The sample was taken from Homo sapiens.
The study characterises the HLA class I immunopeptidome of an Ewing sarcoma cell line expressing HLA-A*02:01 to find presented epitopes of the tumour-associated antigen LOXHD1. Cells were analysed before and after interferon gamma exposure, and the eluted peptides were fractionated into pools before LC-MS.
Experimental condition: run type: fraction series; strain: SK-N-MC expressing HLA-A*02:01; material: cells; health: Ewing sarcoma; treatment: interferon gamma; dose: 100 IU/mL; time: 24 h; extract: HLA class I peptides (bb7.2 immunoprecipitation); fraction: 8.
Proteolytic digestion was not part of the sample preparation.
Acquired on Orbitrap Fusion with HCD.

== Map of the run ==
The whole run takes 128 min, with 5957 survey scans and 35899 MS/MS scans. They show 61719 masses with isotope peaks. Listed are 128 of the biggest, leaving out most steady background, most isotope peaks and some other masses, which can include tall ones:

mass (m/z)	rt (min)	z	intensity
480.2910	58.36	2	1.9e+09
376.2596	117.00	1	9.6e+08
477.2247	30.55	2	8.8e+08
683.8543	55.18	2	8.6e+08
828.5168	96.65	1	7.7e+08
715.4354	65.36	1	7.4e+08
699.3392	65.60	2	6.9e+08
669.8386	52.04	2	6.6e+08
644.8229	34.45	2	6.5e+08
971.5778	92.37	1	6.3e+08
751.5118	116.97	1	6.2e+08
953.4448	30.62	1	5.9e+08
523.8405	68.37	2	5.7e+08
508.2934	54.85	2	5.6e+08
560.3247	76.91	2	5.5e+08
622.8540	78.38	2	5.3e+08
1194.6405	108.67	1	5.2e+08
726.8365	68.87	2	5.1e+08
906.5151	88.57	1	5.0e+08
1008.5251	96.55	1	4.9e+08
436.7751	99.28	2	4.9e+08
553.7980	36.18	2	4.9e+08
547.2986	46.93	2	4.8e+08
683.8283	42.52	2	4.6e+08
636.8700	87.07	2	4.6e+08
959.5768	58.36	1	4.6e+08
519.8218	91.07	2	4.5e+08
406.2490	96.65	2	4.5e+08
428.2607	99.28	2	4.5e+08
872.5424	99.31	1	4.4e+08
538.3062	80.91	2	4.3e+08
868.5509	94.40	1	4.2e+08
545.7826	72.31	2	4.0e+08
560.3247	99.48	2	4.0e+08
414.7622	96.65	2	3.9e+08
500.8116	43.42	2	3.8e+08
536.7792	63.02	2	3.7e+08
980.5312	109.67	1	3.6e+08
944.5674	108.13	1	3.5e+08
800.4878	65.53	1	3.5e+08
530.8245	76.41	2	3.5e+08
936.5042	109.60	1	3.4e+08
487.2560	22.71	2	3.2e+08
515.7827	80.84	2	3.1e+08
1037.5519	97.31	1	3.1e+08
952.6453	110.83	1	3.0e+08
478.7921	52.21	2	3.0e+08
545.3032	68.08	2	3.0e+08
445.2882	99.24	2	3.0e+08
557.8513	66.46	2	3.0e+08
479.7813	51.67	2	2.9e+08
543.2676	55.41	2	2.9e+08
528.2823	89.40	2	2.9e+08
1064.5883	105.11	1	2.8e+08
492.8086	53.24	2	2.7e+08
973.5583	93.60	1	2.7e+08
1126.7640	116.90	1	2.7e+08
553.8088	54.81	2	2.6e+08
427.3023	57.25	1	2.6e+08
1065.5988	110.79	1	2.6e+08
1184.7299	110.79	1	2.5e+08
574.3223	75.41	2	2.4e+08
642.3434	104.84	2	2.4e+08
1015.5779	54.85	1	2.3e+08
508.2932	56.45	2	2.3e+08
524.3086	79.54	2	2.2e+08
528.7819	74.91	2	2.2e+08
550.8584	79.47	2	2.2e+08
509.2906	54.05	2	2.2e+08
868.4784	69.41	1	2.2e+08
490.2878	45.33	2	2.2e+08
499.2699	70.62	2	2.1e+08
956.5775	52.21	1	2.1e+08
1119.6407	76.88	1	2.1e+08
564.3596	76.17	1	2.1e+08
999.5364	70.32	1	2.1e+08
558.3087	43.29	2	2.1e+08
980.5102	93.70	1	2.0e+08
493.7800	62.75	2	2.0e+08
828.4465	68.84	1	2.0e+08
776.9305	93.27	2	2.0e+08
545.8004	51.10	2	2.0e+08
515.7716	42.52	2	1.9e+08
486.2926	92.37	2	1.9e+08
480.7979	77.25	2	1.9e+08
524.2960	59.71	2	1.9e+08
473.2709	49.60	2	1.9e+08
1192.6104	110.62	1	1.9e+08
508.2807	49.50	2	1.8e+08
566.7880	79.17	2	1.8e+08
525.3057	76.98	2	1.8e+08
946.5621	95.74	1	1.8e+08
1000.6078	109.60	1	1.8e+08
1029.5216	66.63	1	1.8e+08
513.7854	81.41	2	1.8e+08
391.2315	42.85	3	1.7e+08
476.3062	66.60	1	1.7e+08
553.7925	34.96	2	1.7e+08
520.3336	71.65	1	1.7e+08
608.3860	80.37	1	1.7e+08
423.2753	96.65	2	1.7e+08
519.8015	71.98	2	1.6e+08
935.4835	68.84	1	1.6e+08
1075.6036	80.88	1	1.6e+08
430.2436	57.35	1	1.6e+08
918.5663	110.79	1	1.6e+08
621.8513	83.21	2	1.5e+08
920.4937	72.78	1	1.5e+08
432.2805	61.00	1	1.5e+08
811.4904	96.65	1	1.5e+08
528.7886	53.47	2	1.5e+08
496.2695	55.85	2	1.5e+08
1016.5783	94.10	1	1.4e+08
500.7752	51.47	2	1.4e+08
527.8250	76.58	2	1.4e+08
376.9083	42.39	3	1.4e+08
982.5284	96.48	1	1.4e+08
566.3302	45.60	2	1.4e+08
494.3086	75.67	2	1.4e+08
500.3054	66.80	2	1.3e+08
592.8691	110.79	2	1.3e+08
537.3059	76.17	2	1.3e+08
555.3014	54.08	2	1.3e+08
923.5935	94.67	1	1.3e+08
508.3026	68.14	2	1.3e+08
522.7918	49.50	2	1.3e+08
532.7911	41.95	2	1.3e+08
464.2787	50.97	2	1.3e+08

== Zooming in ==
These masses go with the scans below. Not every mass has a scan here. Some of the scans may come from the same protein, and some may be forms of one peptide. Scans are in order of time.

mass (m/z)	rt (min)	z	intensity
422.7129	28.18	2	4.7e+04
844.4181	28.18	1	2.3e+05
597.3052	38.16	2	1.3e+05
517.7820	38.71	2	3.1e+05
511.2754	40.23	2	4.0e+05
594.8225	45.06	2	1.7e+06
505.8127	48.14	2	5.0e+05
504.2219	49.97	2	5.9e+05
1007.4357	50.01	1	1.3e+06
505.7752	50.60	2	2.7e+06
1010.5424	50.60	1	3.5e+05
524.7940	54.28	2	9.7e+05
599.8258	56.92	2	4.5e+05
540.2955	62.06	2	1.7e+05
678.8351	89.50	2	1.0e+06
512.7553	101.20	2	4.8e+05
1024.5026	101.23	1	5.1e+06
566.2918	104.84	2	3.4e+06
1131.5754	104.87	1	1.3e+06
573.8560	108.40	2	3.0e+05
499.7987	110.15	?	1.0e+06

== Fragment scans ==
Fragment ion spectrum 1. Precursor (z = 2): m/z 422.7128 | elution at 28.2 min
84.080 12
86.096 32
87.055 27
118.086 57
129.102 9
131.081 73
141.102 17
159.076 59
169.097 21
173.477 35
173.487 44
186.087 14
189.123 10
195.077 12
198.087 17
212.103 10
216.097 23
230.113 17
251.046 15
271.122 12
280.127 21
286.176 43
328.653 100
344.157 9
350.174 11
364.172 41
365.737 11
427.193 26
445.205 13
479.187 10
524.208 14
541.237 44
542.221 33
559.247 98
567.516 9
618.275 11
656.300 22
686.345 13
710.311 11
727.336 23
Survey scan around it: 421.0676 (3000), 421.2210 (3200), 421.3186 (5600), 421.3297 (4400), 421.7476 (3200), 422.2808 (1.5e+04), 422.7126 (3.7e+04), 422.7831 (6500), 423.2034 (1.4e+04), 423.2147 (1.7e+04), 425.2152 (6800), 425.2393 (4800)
Peak assignments: 87.055 (imm N) | 118.086 (y(1)) | 131.081 (a(2)) | 141.102 (PA-CO internal) | 159.076 (b(2)) | 169.097 (PA internal) | 186.087 (AN internal) | 189.123 (y(2)) | 198.087 (NT-H2O internal) | 212.103 (b(3)-H2O) | 216.097 (NT internal) | 230.113 (b(3)) | 286.176 (y(3)) | 344.157 (b(4)) | 427.193 (b(5)-H2O) | 445.205 (b(5)) | 541.237 (b(6)-H2O) | 542.221 (b(6)-NH3) | 559.247 (b(6)) | 656.300 (b(7)) | 686.345 (y(7)) | 710.311 (b(8)-NH3) | 727.336 (b(8))
Possible identities:
1) SAANTNPAV, 99%
From: Splicing factor, suppressor of white-apricot homolog (SFSWAP, Q12872)

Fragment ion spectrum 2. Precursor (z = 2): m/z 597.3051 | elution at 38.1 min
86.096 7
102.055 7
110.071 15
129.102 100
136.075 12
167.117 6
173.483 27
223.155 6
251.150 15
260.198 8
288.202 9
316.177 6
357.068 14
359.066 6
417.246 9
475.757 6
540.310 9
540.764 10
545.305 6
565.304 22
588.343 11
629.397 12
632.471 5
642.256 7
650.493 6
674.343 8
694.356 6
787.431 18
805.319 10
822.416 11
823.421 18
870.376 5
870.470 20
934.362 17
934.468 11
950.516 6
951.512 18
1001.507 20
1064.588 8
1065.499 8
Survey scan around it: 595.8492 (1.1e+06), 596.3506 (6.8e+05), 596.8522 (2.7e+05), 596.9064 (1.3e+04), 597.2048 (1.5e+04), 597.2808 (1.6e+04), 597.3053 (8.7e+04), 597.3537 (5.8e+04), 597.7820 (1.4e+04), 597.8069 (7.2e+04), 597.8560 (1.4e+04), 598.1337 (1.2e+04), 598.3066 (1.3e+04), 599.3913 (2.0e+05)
Peak assignments: 86.096 (imm L/I) | 102.055 (imm E) | 288.202 (y(2)) | 417.246 (y(3)) | 545.305 (y(4)) | 565.304 (p-CH4SO(2+)) | 674.343 (y(5)) | 787.431 (y(6)) | 870.470 (y(7)-CH4SO) | 934.468 (y(7)) | 1001.507 (y(8)-CH4SO) | 1065.499 (y(8))
Possible identities:
1) KMM[+15.9949]LEQERL, 90%
From: Kinesin-1 heavy chain (KIF5B, P33176)

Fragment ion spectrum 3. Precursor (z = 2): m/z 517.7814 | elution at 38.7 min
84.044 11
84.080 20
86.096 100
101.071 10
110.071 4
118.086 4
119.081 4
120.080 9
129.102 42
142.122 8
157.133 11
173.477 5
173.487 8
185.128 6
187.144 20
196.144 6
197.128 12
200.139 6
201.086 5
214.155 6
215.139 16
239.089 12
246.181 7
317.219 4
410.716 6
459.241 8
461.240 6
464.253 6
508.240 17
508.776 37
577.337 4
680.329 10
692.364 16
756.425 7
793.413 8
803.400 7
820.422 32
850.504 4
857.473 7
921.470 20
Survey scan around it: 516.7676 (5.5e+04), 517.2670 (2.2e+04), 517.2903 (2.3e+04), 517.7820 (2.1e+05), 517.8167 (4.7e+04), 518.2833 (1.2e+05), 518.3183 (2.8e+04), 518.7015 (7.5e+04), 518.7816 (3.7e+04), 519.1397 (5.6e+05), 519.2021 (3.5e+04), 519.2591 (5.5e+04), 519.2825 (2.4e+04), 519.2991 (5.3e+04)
Peak assignments: 84.044 (imm Q-NH3) | 84.080 (imm K-NH3) | 86.096 (imm L/I) | 101.071 (imm Q) | 118.086 (y(1)) | 187.144 (a(2)) | 197.128 (b(2)-H2O) | 200.139 (AK internal) | 215.139 (b(2)) | 246.181 (y(2)) | 317.219 (y(3)) | 410.716 (y(7)(2+)) | 459.241 (b(8)(2+)) | 461.240 (y(8)(2+)) | 464.253 (y(4)) | 508.776 (p-H2O(2+)) | 577.337 (y(5)) | 692.364 (y(6)) | 756.425 (y(7)-CH4SO) | 803.400 (y(7)-NH3) | 820.422 (y(7)) | 857.473 (y(8)-CH4SO) | 921.470 (y(8))
Possible identities:
1) ITQDLM[+15.9949]AKV, 99%
From: Splicing factor, suppressor of white-apricot homolog (SFSWAP, Q12872)

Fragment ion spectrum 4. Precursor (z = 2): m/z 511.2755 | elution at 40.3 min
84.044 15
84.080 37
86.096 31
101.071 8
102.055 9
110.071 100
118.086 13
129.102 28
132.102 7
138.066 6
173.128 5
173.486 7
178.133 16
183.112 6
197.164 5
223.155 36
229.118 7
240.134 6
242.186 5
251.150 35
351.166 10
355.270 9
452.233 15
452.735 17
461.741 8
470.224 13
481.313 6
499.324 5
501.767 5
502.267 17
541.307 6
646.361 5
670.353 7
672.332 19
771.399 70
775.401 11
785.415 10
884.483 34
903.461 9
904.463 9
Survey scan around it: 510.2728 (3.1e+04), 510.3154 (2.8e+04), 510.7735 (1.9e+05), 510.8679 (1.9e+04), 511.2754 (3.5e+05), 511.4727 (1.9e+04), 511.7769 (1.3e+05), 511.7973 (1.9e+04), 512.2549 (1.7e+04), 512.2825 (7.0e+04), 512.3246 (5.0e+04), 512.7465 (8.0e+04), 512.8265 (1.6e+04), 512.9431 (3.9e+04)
Peak assignments: 86.096 (imm L/I) | 110.071 (imm H) | 132.102 (y(1)) | 223.155 (a(2)) | 251.150 (b(2)) | 502.267 (p-H2O(2+)) | 670.353 (y(6)) | 771.399 (y(7)) | 884.483 (y(8))
Possible identities:
1) HLTSNSHIL, 80%
From: CUB and sushi domain-containing protein 3 (CSMD3, Q7Z407), if the peptide is right
Likely also present: KLLGSM[+15.9949]EQV, charge 2, m/z 510.77; its peaks: 118.086 (y(1)) | 242.186 (b(2)) | 355.270 (b(3)) | 499.324 (b(5)) | 646.361 (b(6)) | 775.401 (b(7)) | 903.461 (b(8))

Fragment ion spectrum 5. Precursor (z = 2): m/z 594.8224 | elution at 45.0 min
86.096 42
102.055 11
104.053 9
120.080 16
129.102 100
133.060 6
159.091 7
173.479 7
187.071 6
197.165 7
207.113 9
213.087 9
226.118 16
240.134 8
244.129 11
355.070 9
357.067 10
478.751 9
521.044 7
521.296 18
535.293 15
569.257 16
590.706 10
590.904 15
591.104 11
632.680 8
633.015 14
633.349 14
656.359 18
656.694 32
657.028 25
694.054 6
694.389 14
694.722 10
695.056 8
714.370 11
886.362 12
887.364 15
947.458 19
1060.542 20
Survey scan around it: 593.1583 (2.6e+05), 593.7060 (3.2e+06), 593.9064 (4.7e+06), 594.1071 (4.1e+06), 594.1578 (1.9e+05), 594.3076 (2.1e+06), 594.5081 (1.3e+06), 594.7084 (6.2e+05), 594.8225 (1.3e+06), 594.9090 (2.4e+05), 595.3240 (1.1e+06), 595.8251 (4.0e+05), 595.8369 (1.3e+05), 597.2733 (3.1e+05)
Peak assignments: 86.096 (imm L/I) | 102.055 (y(1)-H2O) | 159.091 (imm W) | 478.751 (b(7)(2+)) | 535.293 (b(8)(2+)) | 947.458 (y(7)) | 1060.542 (y(8))
Possible identities:
1) KLQDREWLT, 99%
From: Eukaryotic translation initiation factor 4 gamma 2 (EIF4G2, P78344)

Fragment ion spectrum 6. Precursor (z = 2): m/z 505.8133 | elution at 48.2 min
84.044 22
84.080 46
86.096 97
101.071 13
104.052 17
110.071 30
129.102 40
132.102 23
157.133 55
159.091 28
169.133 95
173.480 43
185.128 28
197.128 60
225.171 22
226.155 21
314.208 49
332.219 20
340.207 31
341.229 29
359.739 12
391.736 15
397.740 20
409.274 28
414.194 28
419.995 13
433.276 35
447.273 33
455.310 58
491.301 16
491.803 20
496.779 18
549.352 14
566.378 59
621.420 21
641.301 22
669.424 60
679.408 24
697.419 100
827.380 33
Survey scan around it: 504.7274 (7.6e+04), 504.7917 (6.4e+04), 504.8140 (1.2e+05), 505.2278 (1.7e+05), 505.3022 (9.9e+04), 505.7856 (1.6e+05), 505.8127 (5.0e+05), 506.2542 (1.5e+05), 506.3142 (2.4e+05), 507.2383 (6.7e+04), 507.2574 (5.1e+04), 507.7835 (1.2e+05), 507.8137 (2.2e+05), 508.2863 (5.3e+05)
Peak assignments: 84.080 (imm K-NH3) | 86.096 (imm L/I) | 104.052 (imm M) | 314.208 (y(3)) | 340.207 (b(6)-H2O(2+)) | 341.229 (b(3)) | 397.740 (b(7)(2+)) | 447.273 (b(8)(2+)) | 549.352 (b(5)-NH3) | 566.378 (b(5)) | 669.424 (a(6)) | 679.408 (b(6)-H2O) | 697.419 (b(6))
Possible identities:
1) RIAPKMPVV, 99%
From: Zinc finger and BTB domain-containing protein 5 (ZBTB5, O15062)

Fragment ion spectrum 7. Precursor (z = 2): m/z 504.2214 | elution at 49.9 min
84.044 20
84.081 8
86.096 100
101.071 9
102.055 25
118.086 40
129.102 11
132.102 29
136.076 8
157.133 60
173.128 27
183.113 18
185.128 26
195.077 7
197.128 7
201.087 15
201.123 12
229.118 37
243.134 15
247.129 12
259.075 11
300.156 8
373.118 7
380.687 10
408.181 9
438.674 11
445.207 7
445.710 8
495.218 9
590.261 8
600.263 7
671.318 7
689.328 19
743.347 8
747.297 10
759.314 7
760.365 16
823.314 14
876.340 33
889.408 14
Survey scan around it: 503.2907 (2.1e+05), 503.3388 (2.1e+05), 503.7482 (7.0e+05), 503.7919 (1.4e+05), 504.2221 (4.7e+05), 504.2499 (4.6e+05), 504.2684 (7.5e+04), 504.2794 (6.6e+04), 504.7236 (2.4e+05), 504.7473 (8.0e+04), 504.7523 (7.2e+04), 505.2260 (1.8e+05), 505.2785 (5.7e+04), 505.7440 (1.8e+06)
Peak assignments: 84.044 (imm E-H2O) | 86.096 (imm L/I) | 101.071 (imm Q) | 102.055 (imm E) | 132.102 (y(1)) | 157.133 (a(2)) | 185.128 (b(2)) | 201.123 (LD-CO internal) | 229.118 (LD internal) | 243.134 (y(2)-H2O) | 300.156 (b(3)) | 408.181 (y(3)) | 495.218 (p-H2O(2+)) | 600.263 (b(6)) | 747.297 (b(7)) | 759.314 (y(7)-CH4SO) | 823.314 (y(7)) | 876.340 (b(8))
Possible identities:
1) ALDGDQM[+15.9949]EL, 99%
From: Heterogeneous nuclear ribonucleoprotein U (HNRNPU, Q00839)

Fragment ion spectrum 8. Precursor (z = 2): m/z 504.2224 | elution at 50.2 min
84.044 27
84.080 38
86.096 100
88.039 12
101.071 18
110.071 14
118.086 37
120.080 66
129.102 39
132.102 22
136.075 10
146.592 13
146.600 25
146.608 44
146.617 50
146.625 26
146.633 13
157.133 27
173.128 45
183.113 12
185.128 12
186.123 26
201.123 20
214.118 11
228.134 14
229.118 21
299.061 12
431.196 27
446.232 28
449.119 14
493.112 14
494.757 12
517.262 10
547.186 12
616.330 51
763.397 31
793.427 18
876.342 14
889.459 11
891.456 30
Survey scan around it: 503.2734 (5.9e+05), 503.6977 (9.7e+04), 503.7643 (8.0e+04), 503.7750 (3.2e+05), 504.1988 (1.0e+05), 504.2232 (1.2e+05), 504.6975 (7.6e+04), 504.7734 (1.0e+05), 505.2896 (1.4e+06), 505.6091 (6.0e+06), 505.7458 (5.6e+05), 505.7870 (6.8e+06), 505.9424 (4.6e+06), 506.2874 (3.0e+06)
Same precursor as scan 7 and at about the same time. Shared peaks include that scan's b(2), b(8) and y(1).
Peak assignments: 84.044 (imm E-H2O) | 86.096 (imm L/I) | 88.039 (imm D) | 101.071 (imm Q) | 132.102 (y(1)) | 157.133 (a(2)) | 185.128 (b(2)) | 876.342 (b(8))
Possible identities:
1) ALDGDQM[+15.9949]EL, 50%
From: Heterogeneous nuclear ribonucleoprotein U (HNRNPU, Q00839), if the peptide is right

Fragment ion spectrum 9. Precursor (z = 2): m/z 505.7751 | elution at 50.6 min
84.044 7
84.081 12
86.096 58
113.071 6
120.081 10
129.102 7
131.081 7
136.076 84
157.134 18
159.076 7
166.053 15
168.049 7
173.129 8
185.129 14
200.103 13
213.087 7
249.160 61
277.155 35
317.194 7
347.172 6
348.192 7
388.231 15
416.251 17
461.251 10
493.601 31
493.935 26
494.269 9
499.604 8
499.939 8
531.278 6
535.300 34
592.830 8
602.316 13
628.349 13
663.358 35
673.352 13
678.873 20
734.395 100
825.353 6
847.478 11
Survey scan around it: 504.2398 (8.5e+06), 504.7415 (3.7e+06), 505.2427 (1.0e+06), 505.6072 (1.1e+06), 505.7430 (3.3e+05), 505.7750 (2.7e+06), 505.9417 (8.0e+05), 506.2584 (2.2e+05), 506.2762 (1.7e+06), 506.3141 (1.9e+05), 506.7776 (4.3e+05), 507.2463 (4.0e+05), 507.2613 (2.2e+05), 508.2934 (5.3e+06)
Peak assignments: 84.044 (imm Q-NH3) | 86.096 (imm L/I) | 120.081 (imm F) | 136.076 (imm Y) | 157.134 (LA-CO internal) | 185.129 (LA internal) | 200.103 (AQ internal) | 249.160 (a(2)) | 277.155 (b(2)) | 317.194 (y(3)) | 347.172 (AQF internal) | 348.192 (b(3)) | 388.231 (y(4)) | 461.251 (b(8)(2+)) | 535.300 (y(5)) | 663.358 (y(6)) | 734.395 (y(7)) | 847.478 (y(8))
Possible identities:
1) YLAQFAARA, 99%
From: Eukaryotic translation initiation factor 4 gamma 2 (EIF4G2, P78344)

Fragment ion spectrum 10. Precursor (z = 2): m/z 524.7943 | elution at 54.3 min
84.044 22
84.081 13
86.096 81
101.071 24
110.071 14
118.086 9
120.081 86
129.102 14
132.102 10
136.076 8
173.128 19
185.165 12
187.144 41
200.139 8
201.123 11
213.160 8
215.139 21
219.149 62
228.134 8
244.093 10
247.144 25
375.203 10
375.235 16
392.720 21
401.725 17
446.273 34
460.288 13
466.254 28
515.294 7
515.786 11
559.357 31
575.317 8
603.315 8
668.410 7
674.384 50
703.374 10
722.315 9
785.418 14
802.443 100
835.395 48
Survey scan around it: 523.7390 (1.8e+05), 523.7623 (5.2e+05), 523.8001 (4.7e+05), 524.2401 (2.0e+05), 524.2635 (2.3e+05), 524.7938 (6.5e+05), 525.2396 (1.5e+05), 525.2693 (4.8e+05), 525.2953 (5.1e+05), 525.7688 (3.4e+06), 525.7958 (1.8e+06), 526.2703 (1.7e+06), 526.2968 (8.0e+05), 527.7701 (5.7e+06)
Peak assignments: 84.044 (imm Q-NH3) | 86.096 (imm L/I) | 101.071 (imm Q) | 118.086 (y(1)) | 120.081 (imm F) | 200.139 (VQ-CO internal) | 219.149 (a(2)) | 228.134 (VQ internal) | 244.093 (QD internal) | 247.144 (b(2)) | 375.203 (b(3)) | 375.235 (y(3)) | 392.720 (y(7)-H2O(2+)) | 401.725 (y(7)(2+)) | 446.273 (y(4)) | 466.254 (b(8)(2+)) | 515.786 (p-H2O(2+)) | 559.357 (y(5)) | 575.317 (a(5)) | 603.315 (b(5)) | 674.384 (y(6)) | 785.418 (y(7)-NH3) | 802.443 (y(7))
Possible identities:
1) FVQDLATRV, 99%
From: Kinesin-1 heavy chain (KIF5B, P33176)

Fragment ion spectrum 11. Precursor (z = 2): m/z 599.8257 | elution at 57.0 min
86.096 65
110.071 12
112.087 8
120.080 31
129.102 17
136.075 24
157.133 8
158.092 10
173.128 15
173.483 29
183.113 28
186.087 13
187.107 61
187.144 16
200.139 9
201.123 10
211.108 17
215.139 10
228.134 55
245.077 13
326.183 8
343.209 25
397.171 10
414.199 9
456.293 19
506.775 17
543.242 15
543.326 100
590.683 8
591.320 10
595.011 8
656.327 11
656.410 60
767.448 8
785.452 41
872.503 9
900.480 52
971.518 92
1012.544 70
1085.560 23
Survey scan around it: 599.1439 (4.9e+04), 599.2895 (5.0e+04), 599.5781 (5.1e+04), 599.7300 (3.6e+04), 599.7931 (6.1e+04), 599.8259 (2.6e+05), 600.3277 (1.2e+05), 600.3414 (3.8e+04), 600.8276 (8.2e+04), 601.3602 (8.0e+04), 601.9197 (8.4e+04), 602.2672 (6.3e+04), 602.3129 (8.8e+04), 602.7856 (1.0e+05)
Peak assignments: 86.096 (imm L/I) | 112.087 (imm R-NH3) | 158.092 (NA-CO internal) | 173.128 (IS-CO internal) | 183.113 (IS-H2O internal) | 186.087 (NA internal) | 187.107 (y(2)) | 200.139 (a(2)) | 201.123 (IS internal) | 211.108 (b(2)-NH3) | 228.134 (b(2)) | 245.077 (DE internal) | 326.183 (y(3)-NH3) | 343.209 (y(3)) | 397.171 (b(4)-NH3) | 414.199 (b(4)) | 456.293 (y(4)) | 506.775 (b(9)(2+)) | 543.242 (b(5)) | 543.326 (y(5)) | 656.327 (b(6)) | 656.410 (y(6)) | 767.448 (y(7)-H2O) | 785.452 (y(7)) | 900.480 (y(8)) | 971.518 (y(9)) | 1012.544 (b(9)) | 1085.560 (y(10))
Possible identities:
1) LNADEISLRPA, 99%
From: Eukaryotic translation initiation factor 4 gamma 2 (EIF4G2, P78344)

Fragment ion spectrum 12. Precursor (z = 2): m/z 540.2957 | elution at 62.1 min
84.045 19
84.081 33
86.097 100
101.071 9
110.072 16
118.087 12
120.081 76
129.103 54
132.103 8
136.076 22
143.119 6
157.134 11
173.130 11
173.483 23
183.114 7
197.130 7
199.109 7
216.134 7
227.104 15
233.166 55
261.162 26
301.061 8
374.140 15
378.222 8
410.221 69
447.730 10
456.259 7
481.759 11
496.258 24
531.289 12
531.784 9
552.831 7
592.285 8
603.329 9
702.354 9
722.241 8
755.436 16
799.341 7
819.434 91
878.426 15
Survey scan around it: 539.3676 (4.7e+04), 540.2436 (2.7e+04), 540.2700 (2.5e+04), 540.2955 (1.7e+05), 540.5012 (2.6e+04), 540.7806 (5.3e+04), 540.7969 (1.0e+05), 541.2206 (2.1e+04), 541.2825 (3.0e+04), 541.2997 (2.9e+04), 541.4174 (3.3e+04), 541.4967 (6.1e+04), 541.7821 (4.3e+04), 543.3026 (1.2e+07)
Peak assignments: 84.045 (imm E-H2O) | 84.081 (imm K-NH3) | 86.097 (imm L/I) | 118.087 (y(1)) | 120.081 (imm F) | 199.109 (PE-CO internal) | 216.134 (SK internal) | 227.104 (PE internal) | 233.166 (a(2)) | 261.162 (b(2)) | 374.140 (PEM[+15.9949] internal) | 378.222 (y(7)-CH4SO(2+)) | 410.221 (y(7)(2+)) | 481.759 (b(8)(2+)) | 531.289 (p-H2O(2+)) | 531.784 (p-NH3(2+)) | 702.354 (PEM[+15.9949]LSK internal) | 755.436 (y(7)-CH4SO) | 819.434 (y(7))
Possible identities:
1) FLPEM[+15.9949]LSKV, 75%
From: Eukaryotic translation initiation factor 4 gamma 2 (EIF4G2, P78344), if the peptide is right

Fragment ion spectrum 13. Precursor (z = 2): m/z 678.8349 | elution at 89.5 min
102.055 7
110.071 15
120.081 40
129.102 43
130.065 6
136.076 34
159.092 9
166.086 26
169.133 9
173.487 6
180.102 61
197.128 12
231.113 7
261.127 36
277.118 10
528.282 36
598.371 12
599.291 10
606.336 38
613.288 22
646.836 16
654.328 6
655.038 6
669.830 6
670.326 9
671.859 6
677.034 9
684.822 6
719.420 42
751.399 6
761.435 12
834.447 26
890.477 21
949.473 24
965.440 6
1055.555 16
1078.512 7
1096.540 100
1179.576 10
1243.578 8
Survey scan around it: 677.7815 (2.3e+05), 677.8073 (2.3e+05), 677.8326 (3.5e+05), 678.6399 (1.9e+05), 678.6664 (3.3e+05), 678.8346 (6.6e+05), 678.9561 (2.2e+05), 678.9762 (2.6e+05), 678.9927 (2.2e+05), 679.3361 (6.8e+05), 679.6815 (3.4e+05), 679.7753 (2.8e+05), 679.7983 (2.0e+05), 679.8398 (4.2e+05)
Peak assignments: 120.081 (imm F) | 197.128 (b(2)-CH4SO) | 261.127 (b(2)) | 606.336 (y(5)) | 613.288 (b(10)(2+)) | 646.836 (p-CH4SO(2+)) | 669.830 (p-H2O(2+)) | 670.326 (p-NH3(2+)) | 719.420 (y(6)) | 834.447 (y(7)) | 949.473 (y(8)) | 1096.540 (y(9)) | 1179.576 (y(10)-CH4SO) | 1243.578 (y(10))
Possible identities:
1) IM[+15.9949]FDDIGRNFL, 99%
From: Ubiquitin-like domain-containing CTD phosphatase 1 (UBLCP1, Q8WVY7)

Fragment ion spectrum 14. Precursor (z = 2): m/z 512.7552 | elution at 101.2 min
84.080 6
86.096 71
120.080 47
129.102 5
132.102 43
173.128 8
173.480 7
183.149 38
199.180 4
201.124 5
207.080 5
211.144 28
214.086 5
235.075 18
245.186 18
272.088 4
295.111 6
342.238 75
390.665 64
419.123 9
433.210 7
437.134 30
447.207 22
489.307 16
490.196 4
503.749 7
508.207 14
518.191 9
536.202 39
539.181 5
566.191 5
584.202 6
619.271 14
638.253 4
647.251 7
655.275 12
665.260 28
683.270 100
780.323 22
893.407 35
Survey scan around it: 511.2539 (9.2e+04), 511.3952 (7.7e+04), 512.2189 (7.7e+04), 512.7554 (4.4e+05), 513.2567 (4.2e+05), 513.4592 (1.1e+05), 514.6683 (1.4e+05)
Peak assignments: 86.096 (imm L/I) | 120.080 (imm F) | 132.102 (y(1)) | 183.149 (PL-CO internal) | 207.080 (a(2)) | 211.144 (PL internal) | 235.075 (b(2)) | 245.186 (y(2)) | 342.238 (y(3)) | 419.123 (b(4)-H2O) | 437.134 (b(4)) | 489.307 (y(4)) | 503.749 (p-H2O(2+)) | 508.207 (a(5)) | 518.191 (b(5)-H2O) | 536.202 (b(5)) | 619.271 (b(6)-CH4SO) | 655.275 (a(6)) | 665.260 (b(6)-H2O) | 683.270 (b(6)) | 780.323 (b(7)) | 893.407 (b(8))
Possible identities:
1) M[+15.9949]SSDVFPLL, 98%
From: Transcription factor E2F5 (E2F5, Q15329)

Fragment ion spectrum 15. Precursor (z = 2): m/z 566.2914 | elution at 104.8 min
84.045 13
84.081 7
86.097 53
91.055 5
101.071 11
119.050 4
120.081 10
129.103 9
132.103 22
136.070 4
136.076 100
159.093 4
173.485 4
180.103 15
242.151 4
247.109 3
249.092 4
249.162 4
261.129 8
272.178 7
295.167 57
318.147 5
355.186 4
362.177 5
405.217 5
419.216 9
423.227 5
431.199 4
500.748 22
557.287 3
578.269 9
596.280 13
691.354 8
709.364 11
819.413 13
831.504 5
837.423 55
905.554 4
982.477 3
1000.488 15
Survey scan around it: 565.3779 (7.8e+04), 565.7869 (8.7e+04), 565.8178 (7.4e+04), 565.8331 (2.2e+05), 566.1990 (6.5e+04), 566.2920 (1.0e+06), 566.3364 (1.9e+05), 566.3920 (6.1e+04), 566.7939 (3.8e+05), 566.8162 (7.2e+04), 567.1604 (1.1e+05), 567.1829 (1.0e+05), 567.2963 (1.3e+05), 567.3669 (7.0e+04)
Peak assignments: 84.045 (imm Q-NH3) | 86.097 (imm L/I) | 101.071 (imm Q) | 120.081 (imm F) | 132.103 (y(1)) | 136.076 (imm Y) | 242.151 (LQ internal) | 249.092 (M[+15.9949]T internal) | 261.129 (b(2)) | 295.167 (y(2)) | 362.177 (b(3)) | 405.217 (y(3)-H2O) | 423.227 (y(3)) | 431.199 (b(4)-H2O) | 557.287 (p-H2O(2+)) | 578.269 (b(5)-H2O) | 596.280 (b(5)) | 691.354 (b(6)-H2O) | 709.364 (b(6)) | 819.413 (b(7)-H2O) | 837.423 (b(7)) | 982.477 (b(8)-H2O) | 1000.488 (b(8))
Possible identities:
1) LM[+15.9949]TSFLQYI, 99%
From: Eukaryotic translation initiation factor 4 gamma 2 (EIF4G2, P78344)

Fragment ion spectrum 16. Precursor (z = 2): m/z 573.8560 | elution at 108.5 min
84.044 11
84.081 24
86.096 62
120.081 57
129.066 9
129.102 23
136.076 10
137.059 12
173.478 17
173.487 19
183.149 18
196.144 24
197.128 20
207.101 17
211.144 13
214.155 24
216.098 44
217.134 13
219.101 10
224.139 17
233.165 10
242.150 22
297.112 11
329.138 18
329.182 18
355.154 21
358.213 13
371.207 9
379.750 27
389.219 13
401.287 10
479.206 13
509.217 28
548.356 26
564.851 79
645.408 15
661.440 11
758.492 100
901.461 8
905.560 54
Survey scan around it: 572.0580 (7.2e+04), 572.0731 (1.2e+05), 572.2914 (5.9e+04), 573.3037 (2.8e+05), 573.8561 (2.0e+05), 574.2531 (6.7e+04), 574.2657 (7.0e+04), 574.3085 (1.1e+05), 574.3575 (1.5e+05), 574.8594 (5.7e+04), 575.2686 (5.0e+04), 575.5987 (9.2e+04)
Peak assignments: 84.044 (imm Q-NH3) | 86.096 (imm L/I) | 120.081 (imm F) | 183.149 (PL-CO internal) | 211.144 (PL internal) | 214.155 (a(2)) | 224.139 (b(2)-H2O) | 242.150 (b(2)) | 358.213 (LFP internal) | 371.207 (b(3)-H2O) | 379.750 (y(6)(2+)) | 389.219 (b(3)) | 401.287 (y(3)) | 548.356 (y(4)) | 564.851 (p-H2O(2+)) | 661.440 (y(5)) | 758.492 (y(6)) | 905.560 (y(7))
Possible identities:
1) QLFPLFIRL, 99%
From: Putative serine/threonine-protein phosphatase 4 regulatory subunit 1-like (PPP4R1L, Q9P1A2)

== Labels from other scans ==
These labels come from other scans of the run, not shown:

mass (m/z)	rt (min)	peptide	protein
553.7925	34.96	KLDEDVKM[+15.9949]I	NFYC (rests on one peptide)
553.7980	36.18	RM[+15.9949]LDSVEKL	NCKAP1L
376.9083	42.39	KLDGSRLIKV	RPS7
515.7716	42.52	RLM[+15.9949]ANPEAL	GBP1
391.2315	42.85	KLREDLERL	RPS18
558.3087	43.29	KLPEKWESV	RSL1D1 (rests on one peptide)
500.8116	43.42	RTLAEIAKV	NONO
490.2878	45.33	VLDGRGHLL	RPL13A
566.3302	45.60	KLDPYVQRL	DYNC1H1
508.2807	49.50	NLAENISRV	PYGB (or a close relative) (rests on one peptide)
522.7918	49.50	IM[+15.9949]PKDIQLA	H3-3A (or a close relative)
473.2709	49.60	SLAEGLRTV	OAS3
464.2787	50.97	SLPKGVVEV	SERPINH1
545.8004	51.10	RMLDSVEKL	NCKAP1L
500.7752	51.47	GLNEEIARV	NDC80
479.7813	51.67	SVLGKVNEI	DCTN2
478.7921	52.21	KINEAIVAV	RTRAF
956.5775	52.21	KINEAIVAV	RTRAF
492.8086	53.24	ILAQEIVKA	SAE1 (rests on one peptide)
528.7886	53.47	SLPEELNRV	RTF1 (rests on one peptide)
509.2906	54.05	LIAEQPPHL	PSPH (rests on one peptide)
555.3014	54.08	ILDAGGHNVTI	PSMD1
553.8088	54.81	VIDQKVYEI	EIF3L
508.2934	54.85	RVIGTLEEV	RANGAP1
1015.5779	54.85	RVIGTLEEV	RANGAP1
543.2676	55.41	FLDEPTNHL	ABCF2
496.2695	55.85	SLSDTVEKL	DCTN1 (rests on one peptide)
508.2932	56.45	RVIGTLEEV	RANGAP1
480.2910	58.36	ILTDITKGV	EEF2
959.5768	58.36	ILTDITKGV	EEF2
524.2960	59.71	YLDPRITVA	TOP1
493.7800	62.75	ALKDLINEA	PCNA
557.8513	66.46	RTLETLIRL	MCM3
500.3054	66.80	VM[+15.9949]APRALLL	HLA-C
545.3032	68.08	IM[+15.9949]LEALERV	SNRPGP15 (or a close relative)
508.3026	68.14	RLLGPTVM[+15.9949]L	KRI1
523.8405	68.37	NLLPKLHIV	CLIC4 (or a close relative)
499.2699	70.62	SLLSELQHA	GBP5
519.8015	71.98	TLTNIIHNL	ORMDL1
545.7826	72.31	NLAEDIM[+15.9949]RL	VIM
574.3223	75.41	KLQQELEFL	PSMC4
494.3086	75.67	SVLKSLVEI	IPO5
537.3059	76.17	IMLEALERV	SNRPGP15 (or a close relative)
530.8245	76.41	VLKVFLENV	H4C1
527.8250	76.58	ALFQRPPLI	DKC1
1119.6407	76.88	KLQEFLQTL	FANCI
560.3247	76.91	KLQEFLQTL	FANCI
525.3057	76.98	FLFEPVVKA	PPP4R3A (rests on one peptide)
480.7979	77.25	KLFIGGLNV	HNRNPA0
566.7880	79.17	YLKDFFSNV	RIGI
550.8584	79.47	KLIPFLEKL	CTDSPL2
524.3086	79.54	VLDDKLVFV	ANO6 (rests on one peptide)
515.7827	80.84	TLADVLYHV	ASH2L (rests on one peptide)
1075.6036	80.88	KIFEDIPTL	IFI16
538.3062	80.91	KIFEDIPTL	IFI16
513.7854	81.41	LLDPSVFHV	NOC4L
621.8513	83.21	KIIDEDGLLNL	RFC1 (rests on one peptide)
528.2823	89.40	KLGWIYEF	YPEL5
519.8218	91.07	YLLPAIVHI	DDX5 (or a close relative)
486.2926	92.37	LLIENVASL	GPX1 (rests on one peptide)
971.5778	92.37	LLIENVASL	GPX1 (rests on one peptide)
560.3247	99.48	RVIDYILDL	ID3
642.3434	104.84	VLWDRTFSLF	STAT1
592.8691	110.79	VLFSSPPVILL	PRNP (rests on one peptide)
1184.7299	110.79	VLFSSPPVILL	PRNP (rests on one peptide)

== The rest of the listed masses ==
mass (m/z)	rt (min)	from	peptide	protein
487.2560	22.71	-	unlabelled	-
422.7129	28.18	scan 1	SAANTNPAV	SFSWAP
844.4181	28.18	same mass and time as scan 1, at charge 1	SAANTNPAV	SFSWAP
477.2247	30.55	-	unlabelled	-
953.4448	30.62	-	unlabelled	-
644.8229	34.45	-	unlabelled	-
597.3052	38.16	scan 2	KMM[+15.9949]LEQERL	KIF5B
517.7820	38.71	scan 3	ITQDLM[+15.9949]AKV	SFSWAP
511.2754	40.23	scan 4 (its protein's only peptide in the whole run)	HLTSNSHIL (uncertain)	CSMD3, if the peptide is right (rests on one peptide)
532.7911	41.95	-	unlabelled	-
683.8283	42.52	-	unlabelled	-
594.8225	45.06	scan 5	KLQDREWLT	EIF4G2
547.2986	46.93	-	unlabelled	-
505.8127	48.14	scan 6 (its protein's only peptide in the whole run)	RIAPKMPVV	ZBTB5 (rests on one peptide)
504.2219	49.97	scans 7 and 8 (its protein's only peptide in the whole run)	ALDGDQM[+15.9949]EL	HNRNPU (rests on one peptide)
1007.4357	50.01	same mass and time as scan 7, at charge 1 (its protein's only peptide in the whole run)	ALDGDQM[+15.9949]EL	HNRNPU (rests on one peptide)
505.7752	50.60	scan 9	YLAQFAARA	EIF4G2
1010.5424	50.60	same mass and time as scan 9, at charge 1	YLAQFAARA	EIF4G2
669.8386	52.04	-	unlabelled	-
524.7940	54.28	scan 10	FVQDLATRV	KIF5B
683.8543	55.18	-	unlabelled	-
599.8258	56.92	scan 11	LNADEISLRPA	EIF4G2
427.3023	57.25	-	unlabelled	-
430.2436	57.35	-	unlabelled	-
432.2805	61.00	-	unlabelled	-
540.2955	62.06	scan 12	FLPEM[+15.9949]LSKV (uncertain)	EIF4G2, if the peptide is right
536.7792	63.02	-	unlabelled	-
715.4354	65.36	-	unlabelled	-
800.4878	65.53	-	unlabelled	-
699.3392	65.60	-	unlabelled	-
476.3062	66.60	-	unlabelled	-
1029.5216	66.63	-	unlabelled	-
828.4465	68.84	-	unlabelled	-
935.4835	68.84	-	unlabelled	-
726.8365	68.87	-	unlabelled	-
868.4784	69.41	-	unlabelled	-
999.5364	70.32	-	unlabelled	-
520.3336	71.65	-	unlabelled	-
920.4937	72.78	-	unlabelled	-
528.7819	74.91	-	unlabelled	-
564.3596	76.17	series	likely a PEG-type polymer or detergent, one of a series 44.026 Da apart in neutral mass	-
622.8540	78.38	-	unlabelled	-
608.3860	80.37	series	likely a PEG-type polymer or detergent, one of a series 44.026 Da apart in neutral mass	-
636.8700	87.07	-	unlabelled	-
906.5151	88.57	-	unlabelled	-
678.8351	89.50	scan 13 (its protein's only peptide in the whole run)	IM[+15.9949]FDDIGRNFL	UBLCP1 (rests on one peptide)
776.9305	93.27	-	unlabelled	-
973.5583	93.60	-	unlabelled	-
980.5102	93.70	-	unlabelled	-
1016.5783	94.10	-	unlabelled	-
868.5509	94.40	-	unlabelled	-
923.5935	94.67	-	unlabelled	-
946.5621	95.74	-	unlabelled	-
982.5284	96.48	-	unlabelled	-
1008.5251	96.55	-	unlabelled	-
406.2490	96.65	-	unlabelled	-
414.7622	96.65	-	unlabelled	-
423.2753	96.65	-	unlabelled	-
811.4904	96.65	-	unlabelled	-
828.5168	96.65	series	likely a PEG-type polymer or detergent, one of a series 44.026 Da apart in neutral mass	-
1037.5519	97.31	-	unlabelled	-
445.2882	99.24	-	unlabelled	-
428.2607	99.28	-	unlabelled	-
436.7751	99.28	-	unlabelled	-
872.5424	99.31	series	likely a PEG-type polymer or detergent, one of a series 44.026 Da apart in neutral mass	-
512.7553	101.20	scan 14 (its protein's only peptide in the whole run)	M[+15.9949]SSDVFPLL	E2F5 (rests on one peptide)
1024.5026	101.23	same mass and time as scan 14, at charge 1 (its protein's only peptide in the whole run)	M[+15.9949]SSDVFPLL	E2F5 (rests on one peptide)
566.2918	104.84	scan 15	LM[+15.9949]TSFLQYI	EIF4G2
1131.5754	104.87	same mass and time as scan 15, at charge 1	LM[+15.9949]TSFLQYI	EIF4G2
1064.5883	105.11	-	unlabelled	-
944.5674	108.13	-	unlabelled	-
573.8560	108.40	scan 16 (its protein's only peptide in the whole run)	QLFPLFIRL	PPP4R1L (rests on one peptide)
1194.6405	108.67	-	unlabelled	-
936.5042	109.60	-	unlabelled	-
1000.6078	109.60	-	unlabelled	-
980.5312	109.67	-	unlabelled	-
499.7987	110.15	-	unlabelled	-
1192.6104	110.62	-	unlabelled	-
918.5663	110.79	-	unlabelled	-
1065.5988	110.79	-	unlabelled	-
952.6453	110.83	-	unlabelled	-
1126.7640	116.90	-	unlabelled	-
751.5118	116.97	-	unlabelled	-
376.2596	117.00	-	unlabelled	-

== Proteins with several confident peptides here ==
- Scans 1 and 3: 2 peptides of Splicing factor, suppressor of white-apricot homolog (SFSWAP, Q12872). These scans cover residues 619-627 and 928-936 of its 951 residues.
- Scans 2 and 10: 2 peptides of Kinesin-1 heavy chain (KIF5B, P33176). These scans cover residues 739-747 and 803-811 of its 963 residues.
- Scans 5, 9, 11 and 15: 4 peptides of Eukaryotic translation initiation factor 4 gamma 2 (EIF4G2, P78344). These scans cover residues 467-477, 642-650, 683-691 and 772-780 of its 907 residues. Scan 12 may belong here too.